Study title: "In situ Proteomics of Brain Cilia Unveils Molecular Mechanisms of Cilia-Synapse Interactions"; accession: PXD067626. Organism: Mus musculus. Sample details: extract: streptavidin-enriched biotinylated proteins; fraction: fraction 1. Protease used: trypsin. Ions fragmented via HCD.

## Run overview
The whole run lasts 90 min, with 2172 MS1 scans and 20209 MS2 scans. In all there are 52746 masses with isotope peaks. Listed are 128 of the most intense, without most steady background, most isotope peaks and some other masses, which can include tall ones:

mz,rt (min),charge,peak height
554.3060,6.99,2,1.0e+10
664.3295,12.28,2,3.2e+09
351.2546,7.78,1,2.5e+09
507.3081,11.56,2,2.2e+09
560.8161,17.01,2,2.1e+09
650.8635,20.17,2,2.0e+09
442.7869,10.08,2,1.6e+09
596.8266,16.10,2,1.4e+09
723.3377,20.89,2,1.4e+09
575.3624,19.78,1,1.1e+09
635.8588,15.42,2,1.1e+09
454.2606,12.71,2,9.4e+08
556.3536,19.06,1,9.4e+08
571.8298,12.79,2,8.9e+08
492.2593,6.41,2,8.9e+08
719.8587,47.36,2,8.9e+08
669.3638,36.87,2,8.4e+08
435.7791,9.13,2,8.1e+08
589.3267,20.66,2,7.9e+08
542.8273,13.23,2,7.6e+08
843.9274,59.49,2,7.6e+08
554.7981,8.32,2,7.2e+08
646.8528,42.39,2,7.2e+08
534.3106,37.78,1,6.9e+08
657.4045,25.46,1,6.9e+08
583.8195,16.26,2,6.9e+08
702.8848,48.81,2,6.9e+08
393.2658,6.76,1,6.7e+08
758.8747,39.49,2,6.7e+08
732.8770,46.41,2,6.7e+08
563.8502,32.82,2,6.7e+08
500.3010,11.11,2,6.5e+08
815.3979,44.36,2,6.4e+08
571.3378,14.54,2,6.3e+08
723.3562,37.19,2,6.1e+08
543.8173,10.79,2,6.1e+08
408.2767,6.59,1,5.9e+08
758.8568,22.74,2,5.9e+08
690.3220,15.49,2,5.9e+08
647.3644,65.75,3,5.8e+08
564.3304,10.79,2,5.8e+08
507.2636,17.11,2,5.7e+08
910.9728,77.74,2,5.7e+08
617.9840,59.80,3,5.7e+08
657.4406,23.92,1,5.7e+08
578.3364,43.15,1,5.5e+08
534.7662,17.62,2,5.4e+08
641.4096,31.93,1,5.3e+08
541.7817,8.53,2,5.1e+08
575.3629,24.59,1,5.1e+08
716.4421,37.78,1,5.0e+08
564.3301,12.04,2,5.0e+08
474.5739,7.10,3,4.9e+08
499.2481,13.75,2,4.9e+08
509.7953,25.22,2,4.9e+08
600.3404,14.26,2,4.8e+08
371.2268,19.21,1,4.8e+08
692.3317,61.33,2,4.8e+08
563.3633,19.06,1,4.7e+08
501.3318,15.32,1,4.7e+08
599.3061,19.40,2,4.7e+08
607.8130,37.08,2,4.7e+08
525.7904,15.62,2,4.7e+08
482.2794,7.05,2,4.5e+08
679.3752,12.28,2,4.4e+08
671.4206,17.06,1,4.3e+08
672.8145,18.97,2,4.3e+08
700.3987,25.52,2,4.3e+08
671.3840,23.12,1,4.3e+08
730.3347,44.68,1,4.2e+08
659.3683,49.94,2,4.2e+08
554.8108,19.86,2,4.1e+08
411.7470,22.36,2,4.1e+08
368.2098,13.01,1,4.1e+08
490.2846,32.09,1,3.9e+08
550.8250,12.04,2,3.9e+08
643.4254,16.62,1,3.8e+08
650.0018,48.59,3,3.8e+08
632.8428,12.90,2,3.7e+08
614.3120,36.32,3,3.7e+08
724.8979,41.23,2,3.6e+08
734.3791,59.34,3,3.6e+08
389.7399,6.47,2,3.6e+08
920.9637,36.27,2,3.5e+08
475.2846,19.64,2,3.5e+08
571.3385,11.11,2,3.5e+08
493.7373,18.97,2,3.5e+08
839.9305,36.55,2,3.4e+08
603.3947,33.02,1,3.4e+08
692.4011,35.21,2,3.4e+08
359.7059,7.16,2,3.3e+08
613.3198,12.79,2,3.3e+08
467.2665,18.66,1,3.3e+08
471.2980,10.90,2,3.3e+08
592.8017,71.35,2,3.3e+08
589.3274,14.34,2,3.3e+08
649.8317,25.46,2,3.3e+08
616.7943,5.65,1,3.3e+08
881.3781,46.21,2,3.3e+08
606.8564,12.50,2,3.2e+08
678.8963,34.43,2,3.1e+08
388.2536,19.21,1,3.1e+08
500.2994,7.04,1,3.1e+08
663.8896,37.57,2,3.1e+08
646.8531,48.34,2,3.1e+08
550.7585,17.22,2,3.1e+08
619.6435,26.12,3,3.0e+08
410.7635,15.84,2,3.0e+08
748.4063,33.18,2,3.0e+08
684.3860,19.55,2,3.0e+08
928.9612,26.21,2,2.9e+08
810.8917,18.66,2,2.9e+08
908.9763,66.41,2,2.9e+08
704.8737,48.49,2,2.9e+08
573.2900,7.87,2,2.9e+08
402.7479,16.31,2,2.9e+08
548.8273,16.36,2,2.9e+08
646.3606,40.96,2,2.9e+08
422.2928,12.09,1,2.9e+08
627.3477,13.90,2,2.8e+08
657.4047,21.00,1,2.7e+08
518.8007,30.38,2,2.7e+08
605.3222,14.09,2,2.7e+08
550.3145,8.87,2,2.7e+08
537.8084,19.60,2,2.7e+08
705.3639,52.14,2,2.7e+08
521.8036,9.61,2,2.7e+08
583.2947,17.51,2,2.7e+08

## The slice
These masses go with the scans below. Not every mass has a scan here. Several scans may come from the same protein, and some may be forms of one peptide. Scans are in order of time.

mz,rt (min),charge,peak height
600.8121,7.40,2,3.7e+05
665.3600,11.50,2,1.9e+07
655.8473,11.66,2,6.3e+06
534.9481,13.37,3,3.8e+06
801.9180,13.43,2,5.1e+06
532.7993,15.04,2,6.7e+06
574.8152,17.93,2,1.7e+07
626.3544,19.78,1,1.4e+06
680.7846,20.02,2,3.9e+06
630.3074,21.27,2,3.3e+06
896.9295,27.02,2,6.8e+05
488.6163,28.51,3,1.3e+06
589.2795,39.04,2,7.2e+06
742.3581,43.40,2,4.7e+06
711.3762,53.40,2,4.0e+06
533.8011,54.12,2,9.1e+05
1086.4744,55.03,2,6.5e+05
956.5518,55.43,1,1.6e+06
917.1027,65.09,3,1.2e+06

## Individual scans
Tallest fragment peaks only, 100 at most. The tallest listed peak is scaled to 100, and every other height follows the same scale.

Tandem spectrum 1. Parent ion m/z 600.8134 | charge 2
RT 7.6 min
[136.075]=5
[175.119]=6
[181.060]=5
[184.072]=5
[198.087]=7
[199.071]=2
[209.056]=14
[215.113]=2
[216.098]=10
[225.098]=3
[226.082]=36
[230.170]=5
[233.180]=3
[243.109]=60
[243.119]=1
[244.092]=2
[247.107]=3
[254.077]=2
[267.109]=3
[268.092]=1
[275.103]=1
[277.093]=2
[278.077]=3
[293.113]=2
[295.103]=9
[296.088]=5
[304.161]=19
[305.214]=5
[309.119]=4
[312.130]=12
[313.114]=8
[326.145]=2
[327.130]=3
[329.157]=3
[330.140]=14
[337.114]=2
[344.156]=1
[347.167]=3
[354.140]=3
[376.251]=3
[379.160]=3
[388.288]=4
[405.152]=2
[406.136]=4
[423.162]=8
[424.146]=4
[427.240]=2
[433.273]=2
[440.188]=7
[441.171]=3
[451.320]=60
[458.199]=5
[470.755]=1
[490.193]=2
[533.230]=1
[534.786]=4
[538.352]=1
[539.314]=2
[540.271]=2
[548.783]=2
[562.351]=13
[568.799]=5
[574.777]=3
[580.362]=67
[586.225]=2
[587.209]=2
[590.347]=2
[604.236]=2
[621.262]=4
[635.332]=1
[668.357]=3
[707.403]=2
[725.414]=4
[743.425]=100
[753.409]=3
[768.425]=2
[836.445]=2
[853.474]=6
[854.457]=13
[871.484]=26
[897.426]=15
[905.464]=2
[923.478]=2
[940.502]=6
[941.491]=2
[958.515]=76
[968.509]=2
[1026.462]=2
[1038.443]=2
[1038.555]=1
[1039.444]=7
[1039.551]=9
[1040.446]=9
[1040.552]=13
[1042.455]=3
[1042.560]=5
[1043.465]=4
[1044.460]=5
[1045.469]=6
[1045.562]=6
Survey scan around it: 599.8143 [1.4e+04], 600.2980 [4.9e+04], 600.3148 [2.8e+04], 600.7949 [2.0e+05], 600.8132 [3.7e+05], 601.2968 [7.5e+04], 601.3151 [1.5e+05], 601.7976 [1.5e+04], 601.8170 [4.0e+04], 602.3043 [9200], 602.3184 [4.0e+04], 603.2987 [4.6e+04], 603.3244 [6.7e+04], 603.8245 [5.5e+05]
Possible peptides: {"NQSQYEK[TMTpro]": "near certain, 99%"}
Peaks accounted for:
y3 743.425
y5 958.515
y2 580.362
y1 451.320
b2 243.109
b2-NH3 226.082
y4 871.484
b3 330.140
y4-NH3 854.457
y2-H2O 562.351
b3-H2O 312.130
internal QS 216.098
b3-NH3 313.114
b4-H2O 440.188
internal QS-H2O 198.087
y5-H2O 940.502
y4-H2O 853.474
intact tag 305.214
imm. Y 136.075
b4 458.199
b5 621.262
y6-H2O^2+ 534.786
y3-H2O 725.414
internal SQY 379.160
b2-H2O 225.098
b4-NH3 441.171
a2 215.113
y4-H2O^2+ 427.240
y5-NH3 941.491
b5-NH3 604.236
internal QSQ-H2O 326.145
internal YE 293.113
y5-H2O^2+ 470.755
internal YE-H2O 275.103
internal QSQ 344.156

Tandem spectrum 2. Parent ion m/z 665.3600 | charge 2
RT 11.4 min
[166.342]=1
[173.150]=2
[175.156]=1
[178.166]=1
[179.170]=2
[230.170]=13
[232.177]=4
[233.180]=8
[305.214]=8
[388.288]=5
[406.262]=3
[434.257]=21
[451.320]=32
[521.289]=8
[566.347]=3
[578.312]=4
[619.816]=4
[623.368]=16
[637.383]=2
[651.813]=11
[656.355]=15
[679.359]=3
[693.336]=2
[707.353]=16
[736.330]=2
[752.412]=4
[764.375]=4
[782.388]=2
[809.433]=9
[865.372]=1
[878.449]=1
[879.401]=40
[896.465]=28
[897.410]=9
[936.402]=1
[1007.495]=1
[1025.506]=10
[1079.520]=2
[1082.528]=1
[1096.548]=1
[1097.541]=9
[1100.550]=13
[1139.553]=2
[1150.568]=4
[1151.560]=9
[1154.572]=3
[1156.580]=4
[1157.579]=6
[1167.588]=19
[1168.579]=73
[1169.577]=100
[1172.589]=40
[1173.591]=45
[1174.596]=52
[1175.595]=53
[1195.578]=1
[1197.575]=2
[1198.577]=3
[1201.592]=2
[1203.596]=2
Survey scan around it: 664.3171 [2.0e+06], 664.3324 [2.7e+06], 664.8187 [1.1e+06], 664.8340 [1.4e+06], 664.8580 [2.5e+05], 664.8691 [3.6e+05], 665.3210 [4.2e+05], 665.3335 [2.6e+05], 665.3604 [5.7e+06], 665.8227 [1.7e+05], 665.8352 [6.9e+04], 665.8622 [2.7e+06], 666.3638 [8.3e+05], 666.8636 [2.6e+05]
Possible peptides: {"[TMTpro]-ESGEGDK[TMTpro]": "near certain, 99%"}
Peaks accounted for:
b6 879.401
y1 451.320
y6 896.465
b1 434.257
b4 707.353
y3 623.368
parent-H2O^2+ 656.355
y5 809.433
intact tag 305.214
b2 521.289
y4 752.412
b3 578.312
b5 764.375
a4 679.359
a1 406.262
y2 566.347
y6-H2O 878.449

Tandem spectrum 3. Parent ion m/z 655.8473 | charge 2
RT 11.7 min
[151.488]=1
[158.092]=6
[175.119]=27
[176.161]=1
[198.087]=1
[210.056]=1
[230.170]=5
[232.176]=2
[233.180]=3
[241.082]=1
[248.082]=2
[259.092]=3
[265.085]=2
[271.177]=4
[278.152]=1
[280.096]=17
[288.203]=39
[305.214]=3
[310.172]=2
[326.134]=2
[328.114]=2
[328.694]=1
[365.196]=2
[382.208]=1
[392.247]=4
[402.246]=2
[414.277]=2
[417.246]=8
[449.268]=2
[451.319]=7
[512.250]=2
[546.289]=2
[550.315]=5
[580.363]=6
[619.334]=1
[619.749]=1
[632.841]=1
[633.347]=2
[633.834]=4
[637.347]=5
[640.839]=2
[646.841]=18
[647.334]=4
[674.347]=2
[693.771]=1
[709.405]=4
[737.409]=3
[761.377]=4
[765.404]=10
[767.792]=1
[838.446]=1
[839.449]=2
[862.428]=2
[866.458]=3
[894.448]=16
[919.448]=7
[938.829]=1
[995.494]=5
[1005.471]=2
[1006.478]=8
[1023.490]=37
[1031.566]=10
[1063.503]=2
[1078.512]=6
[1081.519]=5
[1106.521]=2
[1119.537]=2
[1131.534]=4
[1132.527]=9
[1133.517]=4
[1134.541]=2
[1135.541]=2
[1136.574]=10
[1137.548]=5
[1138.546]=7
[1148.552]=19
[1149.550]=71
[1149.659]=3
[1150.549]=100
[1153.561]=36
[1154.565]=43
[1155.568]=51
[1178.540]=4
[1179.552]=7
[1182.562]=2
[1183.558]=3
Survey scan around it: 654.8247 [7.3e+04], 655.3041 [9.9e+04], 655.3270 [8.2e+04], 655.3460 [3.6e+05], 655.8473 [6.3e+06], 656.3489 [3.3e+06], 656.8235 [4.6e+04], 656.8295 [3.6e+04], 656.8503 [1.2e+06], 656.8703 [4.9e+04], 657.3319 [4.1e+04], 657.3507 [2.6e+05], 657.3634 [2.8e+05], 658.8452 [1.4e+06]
Possible peptides: {"[TMTpro]-SGTSQEELR": "near certain, 99%"}
Peaks accounted for:
y2 288.203
b7 1023.490
y1 175.119
parent-H2O^2+ 646.841
b6 894.448
b5 765.404
b8 1136.574
y3 417.246
y8 919.448
y1-NH3 158.092
b3 550.315
a7 995.494
b4 637.347
y6 761.377
b1 392.247
parent-NH3^2+ 647.334
y2-NH3 271.177
intact tag 305.214
a6 866.458
a5 737.409
y5 674.347
b2 449.268
y7 862.428
y4 546.289
b7-H2O 1005.471
b4-H2O 619.334

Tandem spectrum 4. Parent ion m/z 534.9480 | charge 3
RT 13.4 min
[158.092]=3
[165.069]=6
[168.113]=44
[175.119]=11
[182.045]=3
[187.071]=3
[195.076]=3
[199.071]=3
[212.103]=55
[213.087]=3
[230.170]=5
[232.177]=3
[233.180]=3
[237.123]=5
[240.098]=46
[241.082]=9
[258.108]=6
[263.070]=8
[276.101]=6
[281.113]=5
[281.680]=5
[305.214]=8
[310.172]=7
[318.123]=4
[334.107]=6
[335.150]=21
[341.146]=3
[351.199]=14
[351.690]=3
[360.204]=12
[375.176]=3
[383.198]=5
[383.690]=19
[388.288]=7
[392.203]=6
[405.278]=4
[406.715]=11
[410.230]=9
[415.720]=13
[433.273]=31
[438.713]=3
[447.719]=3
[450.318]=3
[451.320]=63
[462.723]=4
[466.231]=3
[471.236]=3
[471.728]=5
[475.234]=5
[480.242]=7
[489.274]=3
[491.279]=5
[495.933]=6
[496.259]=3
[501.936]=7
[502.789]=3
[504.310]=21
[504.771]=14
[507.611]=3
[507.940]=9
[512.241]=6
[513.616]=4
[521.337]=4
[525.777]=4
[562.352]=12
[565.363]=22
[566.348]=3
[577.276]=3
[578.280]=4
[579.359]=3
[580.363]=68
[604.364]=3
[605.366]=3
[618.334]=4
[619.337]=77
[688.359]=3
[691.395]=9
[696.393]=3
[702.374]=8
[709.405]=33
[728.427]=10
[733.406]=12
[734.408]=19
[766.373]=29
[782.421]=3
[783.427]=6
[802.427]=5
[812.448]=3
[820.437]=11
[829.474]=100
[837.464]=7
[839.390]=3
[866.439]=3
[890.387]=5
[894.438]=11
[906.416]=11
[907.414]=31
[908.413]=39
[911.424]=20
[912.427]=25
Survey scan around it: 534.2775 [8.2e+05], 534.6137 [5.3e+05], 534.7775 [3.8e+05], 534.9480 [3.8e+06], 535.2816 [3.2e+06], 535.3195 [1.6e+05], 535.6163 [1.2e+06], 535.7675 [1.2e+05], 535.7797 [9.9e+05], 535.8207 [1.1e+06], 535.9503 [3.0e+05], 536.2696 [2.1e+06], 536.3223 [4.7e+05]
Possible peptides: {"[TMTpro]-QADM[Oxidation]QEEK[TMTpro]": "near certain, 99%"}
Peaks accounted for:
b3 619.337
y2 580.363
y1 451.320
y3 709.405
b1 433.273
b4 766.373
b2 504.310
y2-H2O 562.352
b5 894.438
y4-NH3 820.437
y4-H2O^2+ 410.230
y3-H2O 691.395
intact tag 305.214
b4-CH4SO 702.374
y4 837.464
internal ADM[Oxidation] 334.107
y2-H2O^2+ 281.680
parent-CH4SO^3+ 513.616
a1 405.278
y7-NH3^2+ 577.276
a5 866.439

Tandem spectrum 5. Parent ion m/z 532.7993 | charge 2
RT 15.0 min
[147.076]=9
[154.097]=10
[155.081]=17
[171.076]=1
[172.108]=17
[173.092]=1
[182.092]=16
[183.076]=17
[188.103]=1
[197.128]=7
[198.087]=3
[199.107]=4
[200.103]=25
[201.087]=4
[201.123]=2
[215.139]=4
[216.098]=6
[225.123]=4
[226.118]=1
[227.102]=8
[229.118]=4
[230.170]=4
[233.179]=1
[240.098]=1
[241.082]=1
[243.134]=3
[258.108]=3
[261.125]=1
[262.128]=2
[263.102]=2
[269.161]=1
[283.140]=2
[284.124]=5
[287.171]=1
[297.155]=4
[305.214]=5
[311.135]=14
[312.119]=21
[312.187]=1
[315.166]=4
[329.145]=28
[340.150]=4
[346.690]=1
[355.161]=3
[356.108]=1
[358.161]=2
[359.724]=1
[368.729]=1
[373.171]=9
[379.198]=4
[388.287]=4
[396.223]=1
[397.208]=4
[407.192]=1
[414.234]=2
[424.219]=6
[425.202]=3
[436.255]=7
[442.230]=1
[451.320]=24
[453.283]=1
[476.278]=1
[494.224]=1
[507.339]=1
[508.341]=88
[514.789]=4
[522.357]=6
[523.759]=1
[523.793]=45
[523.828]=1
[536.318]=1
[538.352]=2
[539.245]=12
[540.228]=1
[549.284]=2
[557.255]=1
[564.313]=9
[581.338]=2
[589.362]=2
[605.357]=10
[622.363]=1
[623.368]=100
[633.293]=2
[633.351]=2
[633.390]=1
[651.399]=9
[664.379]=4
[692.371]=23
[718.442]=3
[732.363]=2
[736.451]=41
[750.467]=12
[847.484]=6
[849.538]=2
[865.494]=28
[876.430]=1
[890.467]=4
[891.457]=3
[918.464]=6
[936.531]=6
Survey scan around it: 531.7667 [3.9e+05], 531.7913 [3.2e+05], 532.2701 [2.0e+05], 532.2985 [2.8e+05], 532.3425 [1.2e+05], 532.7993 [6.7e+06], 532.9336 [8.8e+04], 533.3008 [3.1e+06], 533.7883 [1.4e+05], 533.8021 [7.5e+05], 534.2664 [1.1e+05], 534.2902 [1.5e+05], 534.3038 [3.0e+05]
Possible peptides: {"QAELDGK[TMTpro]": "near certain, 99%"}
Peaks accounted for:
y3 623.368
y2 508.341
parent-H2O^2+ 523.793
y4 736.451
y5 865.494
b3 329.145
b2 200.103
y1 451.320
b3-NH3 312.119
a2 172.108
b2-NH3 183.076
b2-H2O 182.092
b3-H2O 311.135
b5-H2O 539.245
y3-H2O 605.357
y5-H2O 847.484
y6 936.531
b4-H2O 424.219
intact tag 305.214
internal EL-H2O 225.123
internal ELD-H2O 340.150
internal LD 229.118
internal EL-CO 215.139
internal AE 201.087
internal EL 243.134
b4-NH3 425.202
y4-H2O 718.442
internal LD-CO 201.123
internal ELD 358.161
a4 414.234
internal AE-CO 173.092
y4^2+ 368.729
y4-H2O^2+ 359.724
b4 442.230
b5 557.255
b5-NH3 540.228

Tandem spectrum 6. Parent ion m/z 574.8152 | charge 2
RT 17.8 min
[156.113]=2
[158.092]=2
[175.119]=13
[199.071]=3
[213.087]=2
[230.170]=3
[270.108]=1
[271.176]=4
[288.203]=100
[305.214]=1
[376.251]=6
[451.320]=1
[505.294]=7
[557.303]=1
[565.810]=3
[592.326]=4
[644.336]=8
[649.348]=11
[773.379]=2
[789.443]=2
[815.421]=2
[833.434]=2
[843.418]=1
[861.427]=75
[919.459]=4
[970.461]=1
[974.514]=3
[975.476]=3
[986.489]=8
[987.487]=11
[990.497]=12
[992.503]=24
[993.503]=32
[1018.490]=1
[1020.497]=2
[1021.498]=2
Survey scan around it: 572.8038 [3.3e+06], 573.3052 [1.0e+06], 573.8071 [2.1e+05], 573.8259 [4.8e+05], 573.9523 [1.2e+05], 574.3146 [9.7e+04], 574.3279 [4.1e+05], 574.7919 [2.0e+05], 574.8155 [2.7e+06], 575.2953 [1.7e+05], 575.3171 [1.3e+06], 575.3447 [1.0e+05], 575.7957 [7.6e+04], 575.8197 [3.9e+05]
Possible peptides: {"[TMTpro]-AESGPDLR": "near certain, 99%"}
Peaks accounted for:
y2 288.203
b6 861.427
y1 175.119
b4 649.348
y6 644.336
b2 505.294
b1 376.251
b3 592.326
y2-NH3 271.176
b7 974.514
parent-H2O^2+ 565.810
y1-NH3 158.092
y7 773.379
internal PD 213.087
a6 833.434
intact tag 305.214
b6-H2O 843.418
y5 557.303
internal GPD 270.108

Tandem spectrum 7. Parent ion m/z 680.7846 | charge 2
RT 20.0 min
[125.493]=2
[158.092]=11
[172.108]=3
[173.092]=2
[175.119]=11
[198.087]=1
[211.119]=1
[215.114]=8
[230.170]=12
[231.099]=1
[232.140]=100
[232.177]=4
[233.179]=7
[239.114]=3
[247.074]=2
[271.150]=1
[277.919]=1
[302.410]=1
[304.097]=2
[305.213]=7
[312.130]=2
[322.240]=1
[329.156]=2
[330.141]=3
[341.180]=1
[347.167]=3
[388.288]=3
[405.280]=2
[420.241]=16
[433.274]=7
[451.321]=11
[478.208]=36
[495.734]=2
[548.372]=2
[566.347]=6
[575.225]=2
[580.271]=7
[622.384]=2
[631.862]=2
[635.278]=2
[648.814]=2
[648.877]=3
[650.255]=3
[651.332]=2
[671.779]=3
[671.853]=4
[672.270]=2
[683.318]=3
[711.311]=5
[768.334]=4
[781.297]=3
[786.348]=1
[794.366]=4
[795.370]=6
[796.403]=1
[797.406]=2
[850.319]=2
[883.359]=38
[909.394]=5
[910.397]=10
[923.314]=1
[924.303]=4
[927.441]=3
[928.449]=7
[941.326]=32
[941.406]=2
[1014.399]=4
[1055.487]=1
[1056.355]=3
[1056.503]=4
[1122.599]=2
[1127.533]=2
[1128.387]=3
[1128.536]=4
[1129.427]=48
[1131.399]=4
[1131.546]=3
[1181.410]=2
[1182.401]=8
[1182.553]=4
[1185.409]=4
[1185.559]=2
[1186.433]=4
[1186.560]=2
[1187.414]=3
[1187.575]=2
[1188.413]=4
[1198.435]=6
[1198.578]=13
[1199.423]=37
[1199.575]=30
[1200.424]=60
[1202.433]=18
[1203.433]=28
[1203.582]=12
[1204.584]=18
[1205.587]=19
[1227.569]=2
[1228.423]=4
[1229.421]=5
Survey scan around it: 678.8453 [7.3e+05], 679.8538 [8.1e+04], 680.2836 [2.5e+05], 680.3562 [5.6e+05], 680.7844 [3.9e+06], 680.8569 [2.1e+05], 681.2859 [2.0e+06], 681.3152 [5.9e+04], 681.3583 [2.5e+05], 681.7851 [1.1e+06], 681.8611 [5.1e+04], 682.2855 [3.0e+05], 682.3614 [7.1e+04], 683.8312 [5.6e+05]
Possible peptides: {"[TMTpro]-DC[Carbamidomethyl]MGDMDGR": "near certain, 99%"}
Peaks accounted for:
y2 232.140
b7 1129.427
b5 883.359
y4 478.208
y8 941.326
b1 420.241
y1-NH3 158.092
y1 175.119
y2-NH3 215.114
b2 580.271
intact tag 305.213
b3 711.311
b6 1014.399
b4 768.334
y8-NH3 924.303
y3-NH3 330.141
y3 347.167
parent-H2O^2+ 671.779
a3 683.318
y7 781.297
y6 650.255
y5-H2O 575.225
y3-H2O 329.156
internal MGD 304.097
parent-NH3^2+ 672.270
internal DM 247.074
y8-H2O 923.314

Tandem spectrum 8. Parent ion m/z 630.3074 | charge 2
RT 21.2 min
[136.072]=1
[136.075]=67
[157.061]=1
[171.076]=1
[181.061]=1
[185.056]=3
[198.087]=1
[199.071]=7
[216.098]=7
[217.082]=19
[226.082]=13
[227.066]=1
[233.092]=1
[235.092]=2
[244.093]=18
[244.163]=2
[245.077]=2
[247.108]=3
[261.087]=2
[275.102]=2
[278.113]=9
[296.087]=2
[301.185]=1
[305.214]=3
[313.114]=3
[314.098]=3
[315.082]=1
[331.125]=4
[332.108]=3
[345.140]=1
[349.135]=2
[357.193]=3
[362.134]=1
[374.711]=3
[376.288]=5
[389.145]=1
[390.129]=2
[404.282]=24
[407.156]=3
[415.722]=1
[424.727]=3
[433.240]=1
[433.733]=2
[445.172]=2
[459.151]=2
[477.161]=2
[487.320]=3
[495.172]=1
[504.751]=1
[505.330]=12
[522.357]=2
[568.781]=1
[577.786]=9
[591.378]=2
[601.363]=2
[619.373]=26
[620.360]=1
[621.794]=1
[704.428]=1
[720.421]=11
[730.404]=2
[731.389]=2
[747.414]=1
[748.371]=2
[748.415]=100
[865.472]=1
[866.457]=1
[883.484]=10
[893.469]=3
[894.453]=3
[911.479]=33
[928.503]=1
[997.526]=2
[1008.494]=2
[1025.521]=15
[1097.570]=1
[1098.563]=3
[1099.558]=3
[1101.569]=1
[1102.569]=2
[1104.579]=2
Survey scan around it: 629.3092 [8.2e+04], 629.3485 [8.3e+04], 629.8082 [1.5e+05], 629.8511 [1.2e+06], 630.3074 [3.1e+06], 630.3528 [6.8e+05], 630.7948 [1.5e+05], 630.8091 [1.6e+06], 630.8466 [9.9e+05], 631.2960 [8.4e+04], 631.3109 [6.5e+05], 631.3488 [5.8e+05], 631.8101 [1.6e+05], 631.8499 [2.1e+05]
Possible peptides: {"[TMTpro]-VTNEYNES": "near certain, 99%"}
Peaks accounted for:
b4 748.415
imm. Y 136.075
b5 911.479
b3 619.373
b1 404.282
y2-H2O 217.082
internal NE 244.093
b6 1025.521
internal NE-H2O 226.082
b2 505.330
a4 720.421
a5 883.484
internal YN 278.113
internal TN 216.098
a1 376.288
y3-H2O 331.125
internal NEY 407.156
b2-H2O 487.320
intact tag 305.214
y3-NH3 332.108
b5-NH3 894.453
b5-H2O 893.469
a6 997.526
y2 235.092
y3 349.135
b4-NH3 731.389
b4-H2O 730.404
b3-H2O 601.363
a3 591.378
b6-NH3 1008.494
internal TNE 345.140
internal NEY-H2O 389.145
internal TN-H2O 198.087
y4-NH3 495.172
parent-NH3^2+ 621.794

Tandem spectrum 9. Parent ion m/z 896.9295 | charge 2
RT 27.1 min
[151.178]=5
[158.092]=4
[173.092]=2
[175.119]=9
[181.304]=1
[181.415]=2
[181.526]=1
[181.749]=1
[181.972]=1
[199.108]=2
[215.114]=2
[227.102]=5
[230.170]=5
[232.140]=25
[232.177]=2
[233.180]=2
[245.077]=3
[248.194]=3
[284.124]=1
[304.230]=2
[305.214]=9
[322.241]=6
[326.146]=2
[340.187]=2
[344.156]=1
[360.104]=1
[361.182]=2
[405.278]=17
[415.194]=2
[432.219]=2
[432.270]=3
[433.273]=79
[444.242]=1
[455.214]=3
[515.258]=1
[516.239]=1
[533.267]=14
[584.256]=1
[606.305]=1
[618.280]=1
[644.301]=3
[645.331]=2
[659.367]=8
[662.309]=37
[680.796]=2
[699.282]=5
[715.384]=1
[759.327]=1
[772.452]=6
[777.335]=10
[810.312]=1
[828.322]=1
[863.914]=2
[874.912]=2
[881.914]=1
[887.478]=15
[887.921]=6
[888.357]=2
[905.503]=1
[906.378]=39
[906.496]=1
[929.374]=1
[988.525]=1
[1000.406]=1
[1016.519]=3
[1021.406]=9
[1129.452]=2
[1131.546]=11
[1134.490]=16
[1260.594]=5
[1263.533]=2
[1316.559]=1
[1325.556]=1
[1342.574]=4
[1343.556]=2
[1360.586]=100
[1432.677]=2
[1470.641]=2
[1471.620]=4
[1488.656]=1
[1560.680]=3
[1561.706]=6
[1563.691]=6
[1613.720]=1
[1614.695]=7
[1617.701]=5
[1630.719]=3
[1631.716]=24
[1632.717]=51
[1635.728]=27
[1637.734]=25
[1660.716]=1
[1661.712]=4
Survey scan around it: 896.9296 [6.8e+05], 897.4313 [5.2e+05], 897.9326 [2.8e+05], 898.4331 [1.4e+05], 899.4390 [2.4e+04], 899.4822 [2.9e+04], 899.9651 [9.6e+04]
Possible peptides: {"[TMTpro]-QPELDEDETAEGR": "near certain, 99%"}
Peaks accounted for:
y12 1360.586
b1 433.273
y8 906.378
y6 662.309
y2 232.140
a1 405.278
y10 1134.490
b5 887.478
y5 533.267
b7 1131.546
y7 777.335
intact tag 305.214
y9 1021.406
y1 175.119
b3 659.367
b11 1561.706
b4 772.452
parent-H2O^2+ 887.921
internal PELDED 699.282
b8 1260.594
internal PE 227.102
y12-H2O 1342.574
y1-NH3 158.092
b6 1016.519
internal DE 245.077
internal PELD 455.214
y6-H2O 644.301
y2-NH3 215.114
y4 432.219
y3 361.182
y11 1263.533
b10 1432.677
internal TA 173.092
y12-NH3 1343.556
internal PE-CO 199.108
y4-NH3 415.194
y12^2+ 680.796
internal PEL 340.187
y3-NH3 344.156
internal DED 360.104
internal PELDE 584.256
y5-NH3 516.239
y7-H2O 759.327
y5-H2O 515.258
a6 988.525

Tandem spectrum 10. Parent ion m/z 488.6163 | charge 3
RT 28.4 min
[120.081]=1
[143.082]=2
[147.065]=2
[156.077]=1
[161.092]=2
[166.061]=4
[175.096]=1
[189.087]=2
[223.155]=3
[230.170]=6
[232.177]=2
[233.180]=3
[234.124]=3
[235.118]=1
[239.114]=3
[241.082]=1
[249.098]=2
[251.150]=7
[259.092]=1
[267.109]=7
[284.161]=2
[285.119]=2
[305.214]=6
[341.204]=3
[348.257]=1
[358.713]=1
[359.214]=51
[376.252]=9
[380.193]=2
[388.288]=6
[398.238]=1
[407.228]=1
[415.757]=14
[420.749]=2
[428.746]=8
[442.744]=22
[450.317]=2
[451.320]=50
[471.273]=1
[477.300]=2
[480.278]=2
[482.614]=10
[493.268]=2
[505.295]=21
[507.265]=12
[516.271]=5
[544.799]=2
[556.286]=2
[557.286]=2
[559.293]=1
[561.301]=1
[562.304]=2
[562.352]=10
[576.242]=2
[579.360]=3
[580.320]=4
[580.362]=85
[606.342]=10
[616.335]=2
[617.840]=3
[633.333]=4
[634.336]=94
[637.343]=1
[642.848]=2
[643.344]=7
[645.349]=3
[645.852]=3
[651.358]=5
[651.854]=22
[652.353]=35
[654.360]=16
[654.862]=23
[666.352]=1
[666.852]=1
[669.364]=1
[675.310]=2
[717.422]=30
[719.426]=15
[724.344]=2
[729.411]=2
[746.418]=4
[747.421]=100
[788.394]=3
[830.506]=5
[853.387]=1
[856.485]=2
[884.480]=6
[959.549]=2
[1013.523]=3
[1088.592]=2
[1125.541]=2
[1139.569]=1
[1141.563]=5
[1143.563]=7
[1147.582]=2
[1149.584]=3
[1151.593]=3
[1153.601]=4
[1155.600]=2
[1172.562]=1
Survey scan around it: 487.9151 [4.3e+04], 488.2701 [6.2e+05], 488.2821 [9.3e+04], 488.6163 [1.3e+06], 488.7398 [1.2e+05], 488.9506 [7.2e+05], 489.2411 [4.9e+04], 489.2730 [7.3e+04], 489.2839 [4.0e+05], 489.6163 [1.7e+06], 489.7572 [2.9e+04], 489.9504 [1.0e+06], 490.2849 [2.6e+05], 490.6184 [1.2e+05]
Possible peptides: {"[TMTpro]-AEELHEK[TMTpro]": "near certain, 99%"}
Peaks accounted for:
b4 747.421
b3 634.336
y2 580.362
y3^2+ 359.214
y1 451.320
y3 717.422
b5^2+ 442.744
b2 505.295
a4 719.426
y4^2+ 415.757
b6^2+ 507.265
a3 606.342
parent-H2O^3+ 482.614
y2-H2O 562.352
b1 376.252
internal LH 251.150
internal HE 267.109
intact tag 305.214
b5 884.480
y4 830.506
b6 1013.523
internal HE-CO 239.114
internal LH-CO 223.155
internal ELH 380.193
b4-H2O 729.411
internal HE-H2O 249.098
a5 856.485
y5 959.549
y6^2+ 544.799
y5^2+ 480.278
a2 477.300
y6 1088.592
a1 348.257
y5-H2O^2+ 471.273
internal EE 259.092
internal EE-H2O 241.082

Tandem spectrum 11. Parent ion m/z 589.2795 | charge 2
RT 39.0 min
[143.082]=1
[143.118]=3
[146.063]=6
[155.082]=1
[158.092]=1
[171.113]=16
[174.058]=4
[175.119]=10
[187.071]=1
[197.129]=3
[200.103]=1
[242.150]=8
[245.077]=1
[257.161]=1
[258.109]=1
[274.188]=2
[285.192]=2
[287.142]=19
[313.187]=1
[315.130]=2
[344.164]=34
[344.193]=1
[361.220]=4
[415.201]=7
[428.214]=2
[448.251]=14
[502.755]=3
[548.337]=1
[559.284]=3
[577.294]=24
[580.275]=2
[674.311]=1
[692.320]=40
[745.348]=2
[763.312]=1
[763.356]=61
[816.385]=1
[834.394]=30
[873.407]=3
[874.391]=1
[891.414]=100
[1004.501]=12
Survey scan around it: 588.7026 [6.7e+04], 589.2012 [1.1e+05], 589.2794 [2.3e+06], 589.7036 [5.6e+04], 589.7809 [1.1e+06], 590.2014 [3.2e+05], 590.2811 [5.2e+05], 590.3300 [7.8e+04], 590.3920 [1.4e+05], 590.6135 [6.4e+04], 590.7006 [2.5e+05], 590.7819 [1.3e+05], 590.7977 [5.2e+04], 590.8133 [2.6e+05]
Possible peptides: {"[Acetyl]-MLGAADESSVR": "near certain, 99%"}
Peaks accounted for:
y9 891.414
y7 763.356
y6 692.320
b3 344.164
y8 834.394
y5 577.294
b2 287.142
internal LG 171.113
y4 448.251
y10 1004.501
y1 175.119
internal LGA 242.150
b4 415.201
a1 146.063
y3 361.220
b1 174.058
internal LG-CO 143.118
y9-H2O 873.407
y5-H2O 559.284
y10^2+ 502.755
y7-H2O 745.348
parent-H2O^2+ 580.275
y2 274.188
internal GAAD 315.130
y6-H2O 674.311
internal GAA 200.103
y9-NH3 874.391
internal LGAA 313.187
y1-NH3 158.092
internal AA 143.082
internal DE 245.077
y2-NH3 257.161
internal AAD 258.109
y8-H2O 816.385
y3-NH3 344.193
internal AD 187.071

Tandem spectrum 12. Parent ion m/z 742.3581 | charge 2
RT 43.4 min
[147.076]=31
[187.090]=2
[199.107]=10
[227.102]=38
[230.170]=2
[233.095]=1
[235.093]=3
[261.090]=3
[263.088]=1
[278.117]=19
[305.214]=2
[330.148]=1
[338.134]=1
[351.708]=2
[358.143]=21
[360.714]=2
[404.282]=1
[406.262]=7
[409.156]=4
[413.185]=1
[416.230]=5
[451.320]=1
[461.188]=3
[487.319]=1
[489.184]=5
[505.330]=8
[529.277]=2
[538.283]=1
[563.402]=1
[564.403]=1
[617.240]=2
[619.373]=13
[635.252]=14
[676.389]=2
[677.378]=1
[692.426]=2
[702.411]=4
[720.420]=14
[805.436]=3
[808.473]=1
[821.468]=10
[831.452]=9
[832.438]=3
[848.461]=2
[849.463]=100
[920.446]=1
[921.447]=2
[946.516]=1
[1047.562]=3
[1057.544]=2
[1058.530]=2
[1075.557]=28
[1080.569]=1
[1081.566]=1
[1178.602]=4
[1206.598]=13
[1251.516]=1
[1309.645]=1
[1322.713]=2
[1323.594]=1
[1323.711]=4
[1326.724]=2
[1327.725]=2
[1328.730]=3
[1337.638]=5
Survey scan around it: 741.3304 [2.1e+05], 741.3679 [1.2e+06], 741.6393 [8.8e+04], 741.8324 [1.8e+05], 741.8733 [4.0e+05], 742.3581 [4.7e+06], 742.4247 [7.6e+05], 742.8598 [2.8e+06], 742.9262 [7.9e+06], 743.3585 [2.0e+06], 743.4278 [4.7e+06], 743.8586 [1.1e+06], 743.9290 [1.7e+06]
Possible peptides: {"[TMTpro]-TVNTEPEMMQ": "near certain, 99%"}
Peaks accounted for:
b5 849.463
internal EP 227.102
y1 147.076
b7 1075.557
internal PEM 358.143
y2 278.117
b4 720.420
y5 635.252
b8 1206.598
b3 619.373
internal EP-CO 199.107
a5 821.468
b5-H2O 831.452
b2 505.330
b1 406.262
b9 1337.638
internal PEMM 489.184
y3 409.156
b4-H2O 702.411
a8 1178.602
a7 1047.562
b5-NH3 832.438
y2-NH3 261.090
internal MM-CO 235.093
a4 692.426
y5-H2O 617.240
b7-NH3 1058.530
b7-H2O 1057.544
intact tag 305.214
internal MM 263.088
b2-H2O 487.319
b6 946.516
a9 1309.645

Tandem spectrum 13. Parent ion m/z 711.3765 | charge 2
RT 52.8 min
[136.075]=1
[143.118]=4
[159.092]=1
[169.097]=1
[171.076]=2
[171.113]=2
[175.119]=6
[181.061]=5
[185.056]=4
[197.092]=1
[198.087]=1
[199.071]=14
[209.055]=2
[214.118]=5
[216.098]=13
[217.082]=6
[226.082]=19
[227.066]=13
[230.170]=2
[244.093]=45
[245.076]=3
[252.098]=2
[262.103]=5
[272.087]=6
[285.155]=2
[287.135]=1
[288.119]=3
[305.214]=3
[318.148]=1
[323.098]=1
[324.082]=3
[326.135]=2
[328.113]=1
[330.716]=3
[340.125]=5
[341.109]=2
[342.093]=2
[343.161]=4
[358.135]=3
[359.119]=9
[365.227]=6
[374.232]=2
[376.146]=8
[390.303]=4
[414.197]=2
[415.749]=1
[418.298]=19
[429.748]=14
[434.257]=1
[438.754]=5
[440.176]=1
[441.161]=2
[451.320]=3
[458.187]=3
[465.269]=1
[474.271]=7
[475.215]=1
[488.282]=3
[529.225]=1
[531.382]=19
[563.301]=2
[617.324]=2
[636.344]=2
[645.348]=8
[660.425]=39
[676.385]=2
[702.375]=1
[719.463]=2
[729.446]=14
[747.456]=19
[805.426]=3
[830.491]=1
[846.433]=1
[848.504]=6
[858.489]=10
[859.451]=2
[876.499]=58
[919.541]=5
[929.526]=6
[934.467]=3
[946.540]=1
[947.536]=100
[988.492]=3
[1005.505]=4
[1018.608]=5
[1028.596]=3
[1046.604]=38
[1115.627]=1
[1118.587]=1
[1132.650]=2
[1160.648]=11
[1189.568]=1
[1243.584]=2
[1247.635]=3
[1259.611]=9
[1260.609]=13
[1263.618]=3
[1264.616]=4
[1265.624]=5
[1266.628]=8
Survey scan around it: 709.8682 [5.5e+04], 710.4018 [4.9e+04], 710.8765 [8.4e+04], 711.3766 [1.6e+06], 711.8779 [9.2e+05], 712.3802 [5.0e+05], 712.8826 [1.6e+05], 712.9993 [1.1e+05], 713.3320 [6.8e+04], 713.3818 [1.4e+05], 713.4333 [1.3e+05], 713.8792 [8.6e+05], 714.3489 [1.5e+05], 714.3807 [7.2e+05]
Possible peptides: {"[TMTpro]-LLESEAVNEN": "near certain, 99%"}
Peaks accounted for:
b6 947.536
b5 876.499
y2-H2O 244.093
b3 660.425
b7 1046.604
b4 747.456
b1 418.298
b2 531.382
b4-H2O 729.446
internal ES-H2O 199.071
b8 1160.648
b5-H2O 858.489
y3-NH3 359.119
y3 376.146
b6-H2O 929.526
a5 848.504
internal ES 217.082
internal VN 214.118
a6 919.541
y2 262.103
a7 1018.608
internal VNE 343.161
a1 390.303
internal AV-CO 143.118
intact tag 305.214
y3-H2O 358.135
b7-H2O 1028.596
internal SEA 288.119
y2-NH3 245.076
y4-NH3 458.187
internal AV 171.113
internal AVN 285.155
internal EAVN 414.197
a4 719.463
a8 1132.650
parent-H2O^2+ 702.375
y5-NH3 529.225
y4 475.215

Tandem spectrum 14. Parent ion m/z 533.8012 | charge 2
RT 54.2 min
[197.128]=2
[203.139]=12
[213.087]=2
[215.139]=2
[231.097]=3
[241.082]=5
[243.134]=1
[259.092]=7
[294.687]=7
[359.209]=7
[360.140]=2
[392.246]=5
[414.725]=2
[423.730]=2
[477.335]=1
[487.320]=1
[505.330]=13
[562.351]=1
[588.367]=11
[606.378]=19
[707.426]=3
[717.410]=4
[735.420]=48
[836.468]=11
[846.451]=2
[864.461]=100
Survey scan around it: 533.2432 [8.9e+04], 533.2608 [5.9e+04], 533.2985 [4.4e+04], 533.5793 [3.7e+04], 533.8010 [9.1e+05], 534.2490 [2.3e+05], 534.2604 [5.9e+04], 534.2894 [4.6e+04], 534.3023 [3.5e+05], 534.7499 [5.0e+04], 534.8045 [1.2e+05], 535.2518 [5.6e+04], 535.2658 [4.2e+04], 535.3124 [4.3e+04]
Possible peptides: {"[TMTpro]-ISTEEAI": "very likely, 90%"}
Peaks accounted for:
b5 864.461
b4 735.420
b3 606.378
b2 505.330
y2 203.139
b3-H2O 588.367
a5 836.468
internal EE 259.092
internal EE-H2O 241.082
b4-H2O 717.410
a4 707.426
internal TE 231.097
internal TE-H2O 213.087
b5-H2O 846.451
internal TEE 360.140
b2-H2O 487.320
a2 477.335

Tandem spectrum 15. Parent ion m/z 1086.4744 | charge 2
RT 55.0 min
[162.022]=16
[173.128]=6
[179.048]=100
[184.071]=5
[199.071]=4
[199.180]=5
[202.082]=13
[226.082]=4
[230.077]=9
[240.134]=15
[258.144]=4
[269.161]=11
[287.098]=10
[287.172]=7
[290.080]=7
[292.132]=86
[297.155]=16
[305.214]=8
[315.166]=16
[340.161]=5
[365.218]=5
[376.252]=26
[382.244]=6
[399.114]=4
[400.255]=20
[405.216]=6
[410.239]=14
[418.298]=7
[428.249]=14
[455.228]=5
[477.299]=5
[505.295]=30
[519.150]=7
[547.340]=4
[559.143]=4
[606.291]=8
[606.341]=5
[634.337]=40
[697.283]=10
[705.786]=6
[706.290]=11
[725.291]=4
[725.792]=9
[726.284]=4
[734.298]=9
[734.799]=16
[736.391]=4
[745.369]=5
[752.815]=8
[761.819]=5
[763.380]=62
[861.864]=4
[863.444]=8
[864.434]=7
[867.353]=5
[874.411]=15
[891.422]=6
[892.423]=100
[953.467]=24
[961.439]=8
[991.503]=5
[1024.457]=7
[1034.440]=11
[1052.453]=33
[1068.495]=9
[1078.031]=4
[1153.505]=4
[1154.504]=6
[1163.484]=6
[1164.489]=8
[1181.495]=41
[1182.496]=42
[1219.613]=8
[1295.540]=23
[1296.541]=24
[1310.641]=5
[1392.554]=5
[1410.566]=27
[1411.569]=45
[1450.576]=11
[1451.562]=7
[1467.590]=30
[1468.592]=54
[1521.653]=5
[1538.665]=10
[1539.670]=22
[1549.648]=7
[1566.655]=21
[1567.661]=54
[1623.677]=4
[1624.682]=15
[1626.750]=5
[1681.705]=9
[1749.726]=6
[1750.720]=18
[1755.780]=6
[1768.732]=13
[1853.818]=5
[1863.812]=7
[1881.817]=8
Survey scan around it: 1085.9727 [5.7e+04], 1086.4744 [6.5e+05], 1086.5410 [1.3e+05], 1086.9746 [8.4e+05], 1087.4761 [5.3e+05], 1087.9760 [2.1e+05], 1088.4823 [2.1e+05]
Possible peptides: {"[TMTpro]-AEEEEC[Carbamidomethyl]ENDGVGGSLLC[Carbamidomethyl]": "near certain, 99%"}
Peaks accounted for:
b5 892.423
y1 179.048
y2 292.132
b4 763.380
b9 isotope 1411.569
b7 isotope 1182.496
b7 1181.495
b3 634.337
b6 1052.453
b2 505.295
b10 1467.590
b9 1410.566
b1 376.252
b8 isotope 1296.541
b8 1295.540
b11 1566.655
internal GGSL 315.166
internal GSL-H2O 240.134
b5-H2O 874.411
internal GGS 202.082
b6-H2O 1034.440
internal NDG 287.098
a11 1538.665
internal ND 230.077
b7-H2O isotope 1164.489
y6 606.291
intact tag 305.214
a6 1024.457
internal C[Carbamidomethyl]END 519.150
internal EC[Carbamidomethyl] 290.080
y3 405.216
b14-H2O 1749.726
b7-H2O 1163.484
a7 isotope 1154.504
a3 606.341
b4-H2O 745.369
b9-H2O 1392.554
internal GGS-H2O 184.071
a2 477.299
b12 1623.677
a7 1153.505
internal GSL 258.144

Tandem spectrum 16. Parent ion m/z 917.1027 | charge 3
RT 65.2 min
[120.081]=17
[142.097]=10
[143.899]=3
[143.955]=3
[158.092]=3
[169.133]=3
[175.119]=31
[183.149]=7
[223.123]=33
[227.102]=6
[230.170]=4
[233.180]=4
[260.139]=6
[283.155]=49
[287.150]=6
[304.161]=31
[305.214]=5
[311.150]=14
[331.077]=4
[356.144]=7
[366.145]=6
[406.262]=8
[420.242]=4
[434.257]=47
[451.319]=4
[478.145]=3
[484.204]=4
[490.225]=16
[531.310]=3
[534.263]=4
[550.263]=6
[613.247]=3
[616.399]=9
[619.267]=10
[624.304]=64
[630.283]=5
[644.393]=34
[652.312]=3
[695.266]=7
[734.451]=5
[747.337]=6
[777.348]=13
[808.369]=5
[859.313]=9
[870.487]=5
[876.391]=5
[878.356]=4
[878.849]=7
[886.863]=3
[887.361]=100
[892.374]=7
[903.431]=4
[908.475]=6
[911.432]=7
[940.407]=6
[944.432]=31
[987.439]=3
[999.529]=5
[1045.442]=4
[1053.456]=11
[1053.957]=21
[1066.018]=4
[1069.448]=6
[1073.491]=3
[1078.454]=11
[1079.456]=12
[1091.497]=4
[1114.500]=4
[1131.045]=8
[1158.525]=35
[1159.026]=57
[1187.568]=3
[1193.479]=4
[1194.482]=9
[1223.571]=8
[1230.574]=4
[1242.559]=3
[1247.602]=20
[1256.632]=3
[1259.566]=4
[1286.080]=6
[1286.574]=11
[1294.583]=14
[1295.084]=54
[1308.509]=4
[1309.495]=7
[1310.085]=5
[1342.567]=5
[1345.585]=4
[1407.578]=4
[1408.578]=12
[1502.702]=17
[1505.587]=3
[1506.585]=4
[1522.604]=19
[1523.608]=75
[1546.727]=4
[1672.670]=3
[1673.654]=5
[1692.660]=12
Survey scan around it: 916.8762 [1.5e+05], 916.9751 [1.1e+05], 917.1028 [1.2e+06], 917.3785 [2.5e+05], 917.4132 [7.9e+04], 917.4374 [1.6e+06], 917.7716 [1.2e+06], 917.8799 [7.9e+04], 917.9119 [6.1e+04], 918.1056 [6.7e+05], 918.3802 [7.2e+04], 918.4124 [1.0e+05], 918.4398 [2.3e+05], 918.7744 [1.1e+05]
Possible peptides: {"[TMTpro]-EPIPEEQEMDFRPVEEGEER": "near certain, 99%"}
Peaks accounted for:
y10^2+ 624.304
y19^2+ isotope 1159.026
b1 434.257
y19^2+ 1158.525
b3 644.393
y8 944.432
y2 304.161
y1 175.119
y17^2+ isotope 1053.957
y10 1247.602
b10 1502.702
imm. F 120.081
y4 490.225
y17^2+ 1053.456
y5 619.267
a3 616.399
b18^2+ 1223.571
a1 406.262
parent-NH3^3+ 911.432
internal PEE 356.144
y12^2+ 747.337
y15^2+ 940.407
y6-NH3^2+ 366.145
intact tag 305.214
b6 999.529
b5 870.487
b12^2+ 903.431
y10-NH3 1230.574
b15^2+ 1066.018
internal PEEQ 484.204
internal PEEQE 613.247
b2 531.310
b8 1256.632
y1-NH3 158.092

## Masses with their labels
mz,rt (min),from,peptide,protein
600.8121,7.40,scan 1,NQSQYEK[TMTpro],Kif21a
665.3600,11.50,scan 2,[TMTpro]-ESGEGDK[TMTpro],Kif21a
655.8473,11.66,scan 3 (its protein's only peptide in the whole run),[TMTpro]-SGTSQEELR,Kif1a (rests on one peptide)
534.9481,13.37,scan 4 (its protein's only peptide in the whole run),[TMTpro]-QADM[Oxidation]QEEK[TMTpro],Npepps (rests on one peptide)
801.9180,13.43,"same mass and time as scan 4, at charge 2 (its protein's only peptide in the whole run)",[TMTpro]-QADM[Oxidation]QEEK[TMTpro],Npepps (rests on one peptide)
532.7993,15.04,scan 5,QAELDGK[TMTpro],Dsp
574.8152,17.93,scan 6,[TMTpro]-AESGPDLR,Dsp
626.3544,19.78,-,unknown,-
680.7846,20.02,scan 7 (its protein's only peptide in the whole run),[TMTpro]-DC[Carbamidomethyl]MGDMDGR,Adprh (rests on one peptide)
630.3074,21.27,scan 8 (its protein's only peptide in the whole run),[TMTpro]-VTNEYNES,Nadk2 (rests on one peptide)
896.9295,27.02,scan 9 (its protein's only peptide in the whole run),[TMTpro]-QPELDEDETAEGR,Predicted gene 20431 (E9PY39) (rests on one peptide)
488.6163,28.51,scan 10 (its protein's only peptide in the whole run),[TMTpro]-AEELHEK[TMTpro],Ptpn5 (rests on one peptide)
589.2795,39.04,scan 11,[Acetyl]-MLGAADESSVR,Kif21a
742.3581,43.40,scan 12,[TMTpro]-TVNTEPEMMQ,Kif21a
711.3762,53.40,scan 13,[TMTpro]-LLESEAVNEN,Kif21a
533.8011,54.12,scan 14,[TMTpro]-ISTEEAI,Dsp
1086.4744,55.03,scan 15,[TMTpro]-AEEEEC[Carbamidomethyl]ENDGVGGSLLC[Carbamidomethyl],Pip4k2b
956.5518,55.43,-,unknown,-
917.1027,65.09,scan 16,[TMTpro]-EPIPEEQEMDFRPVEEGEER,Gigyf2

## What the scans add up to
- Scans 1, 2, 11, 12 and 13: 5 peptides of Kinesin-like protein KIF21A (Kif21a, Q9QXL2). These scans cover residues 1-11, 194-203, 493-502, 750-756 and 976-982 of its 1672 residues.
- Scans 5, 6 and 14: 3 peptides of Desmoplakin (Dsp, E9Q557). These scans cover residues 20-27, 1097-1103 and 2757-2763 of its 2883 residues.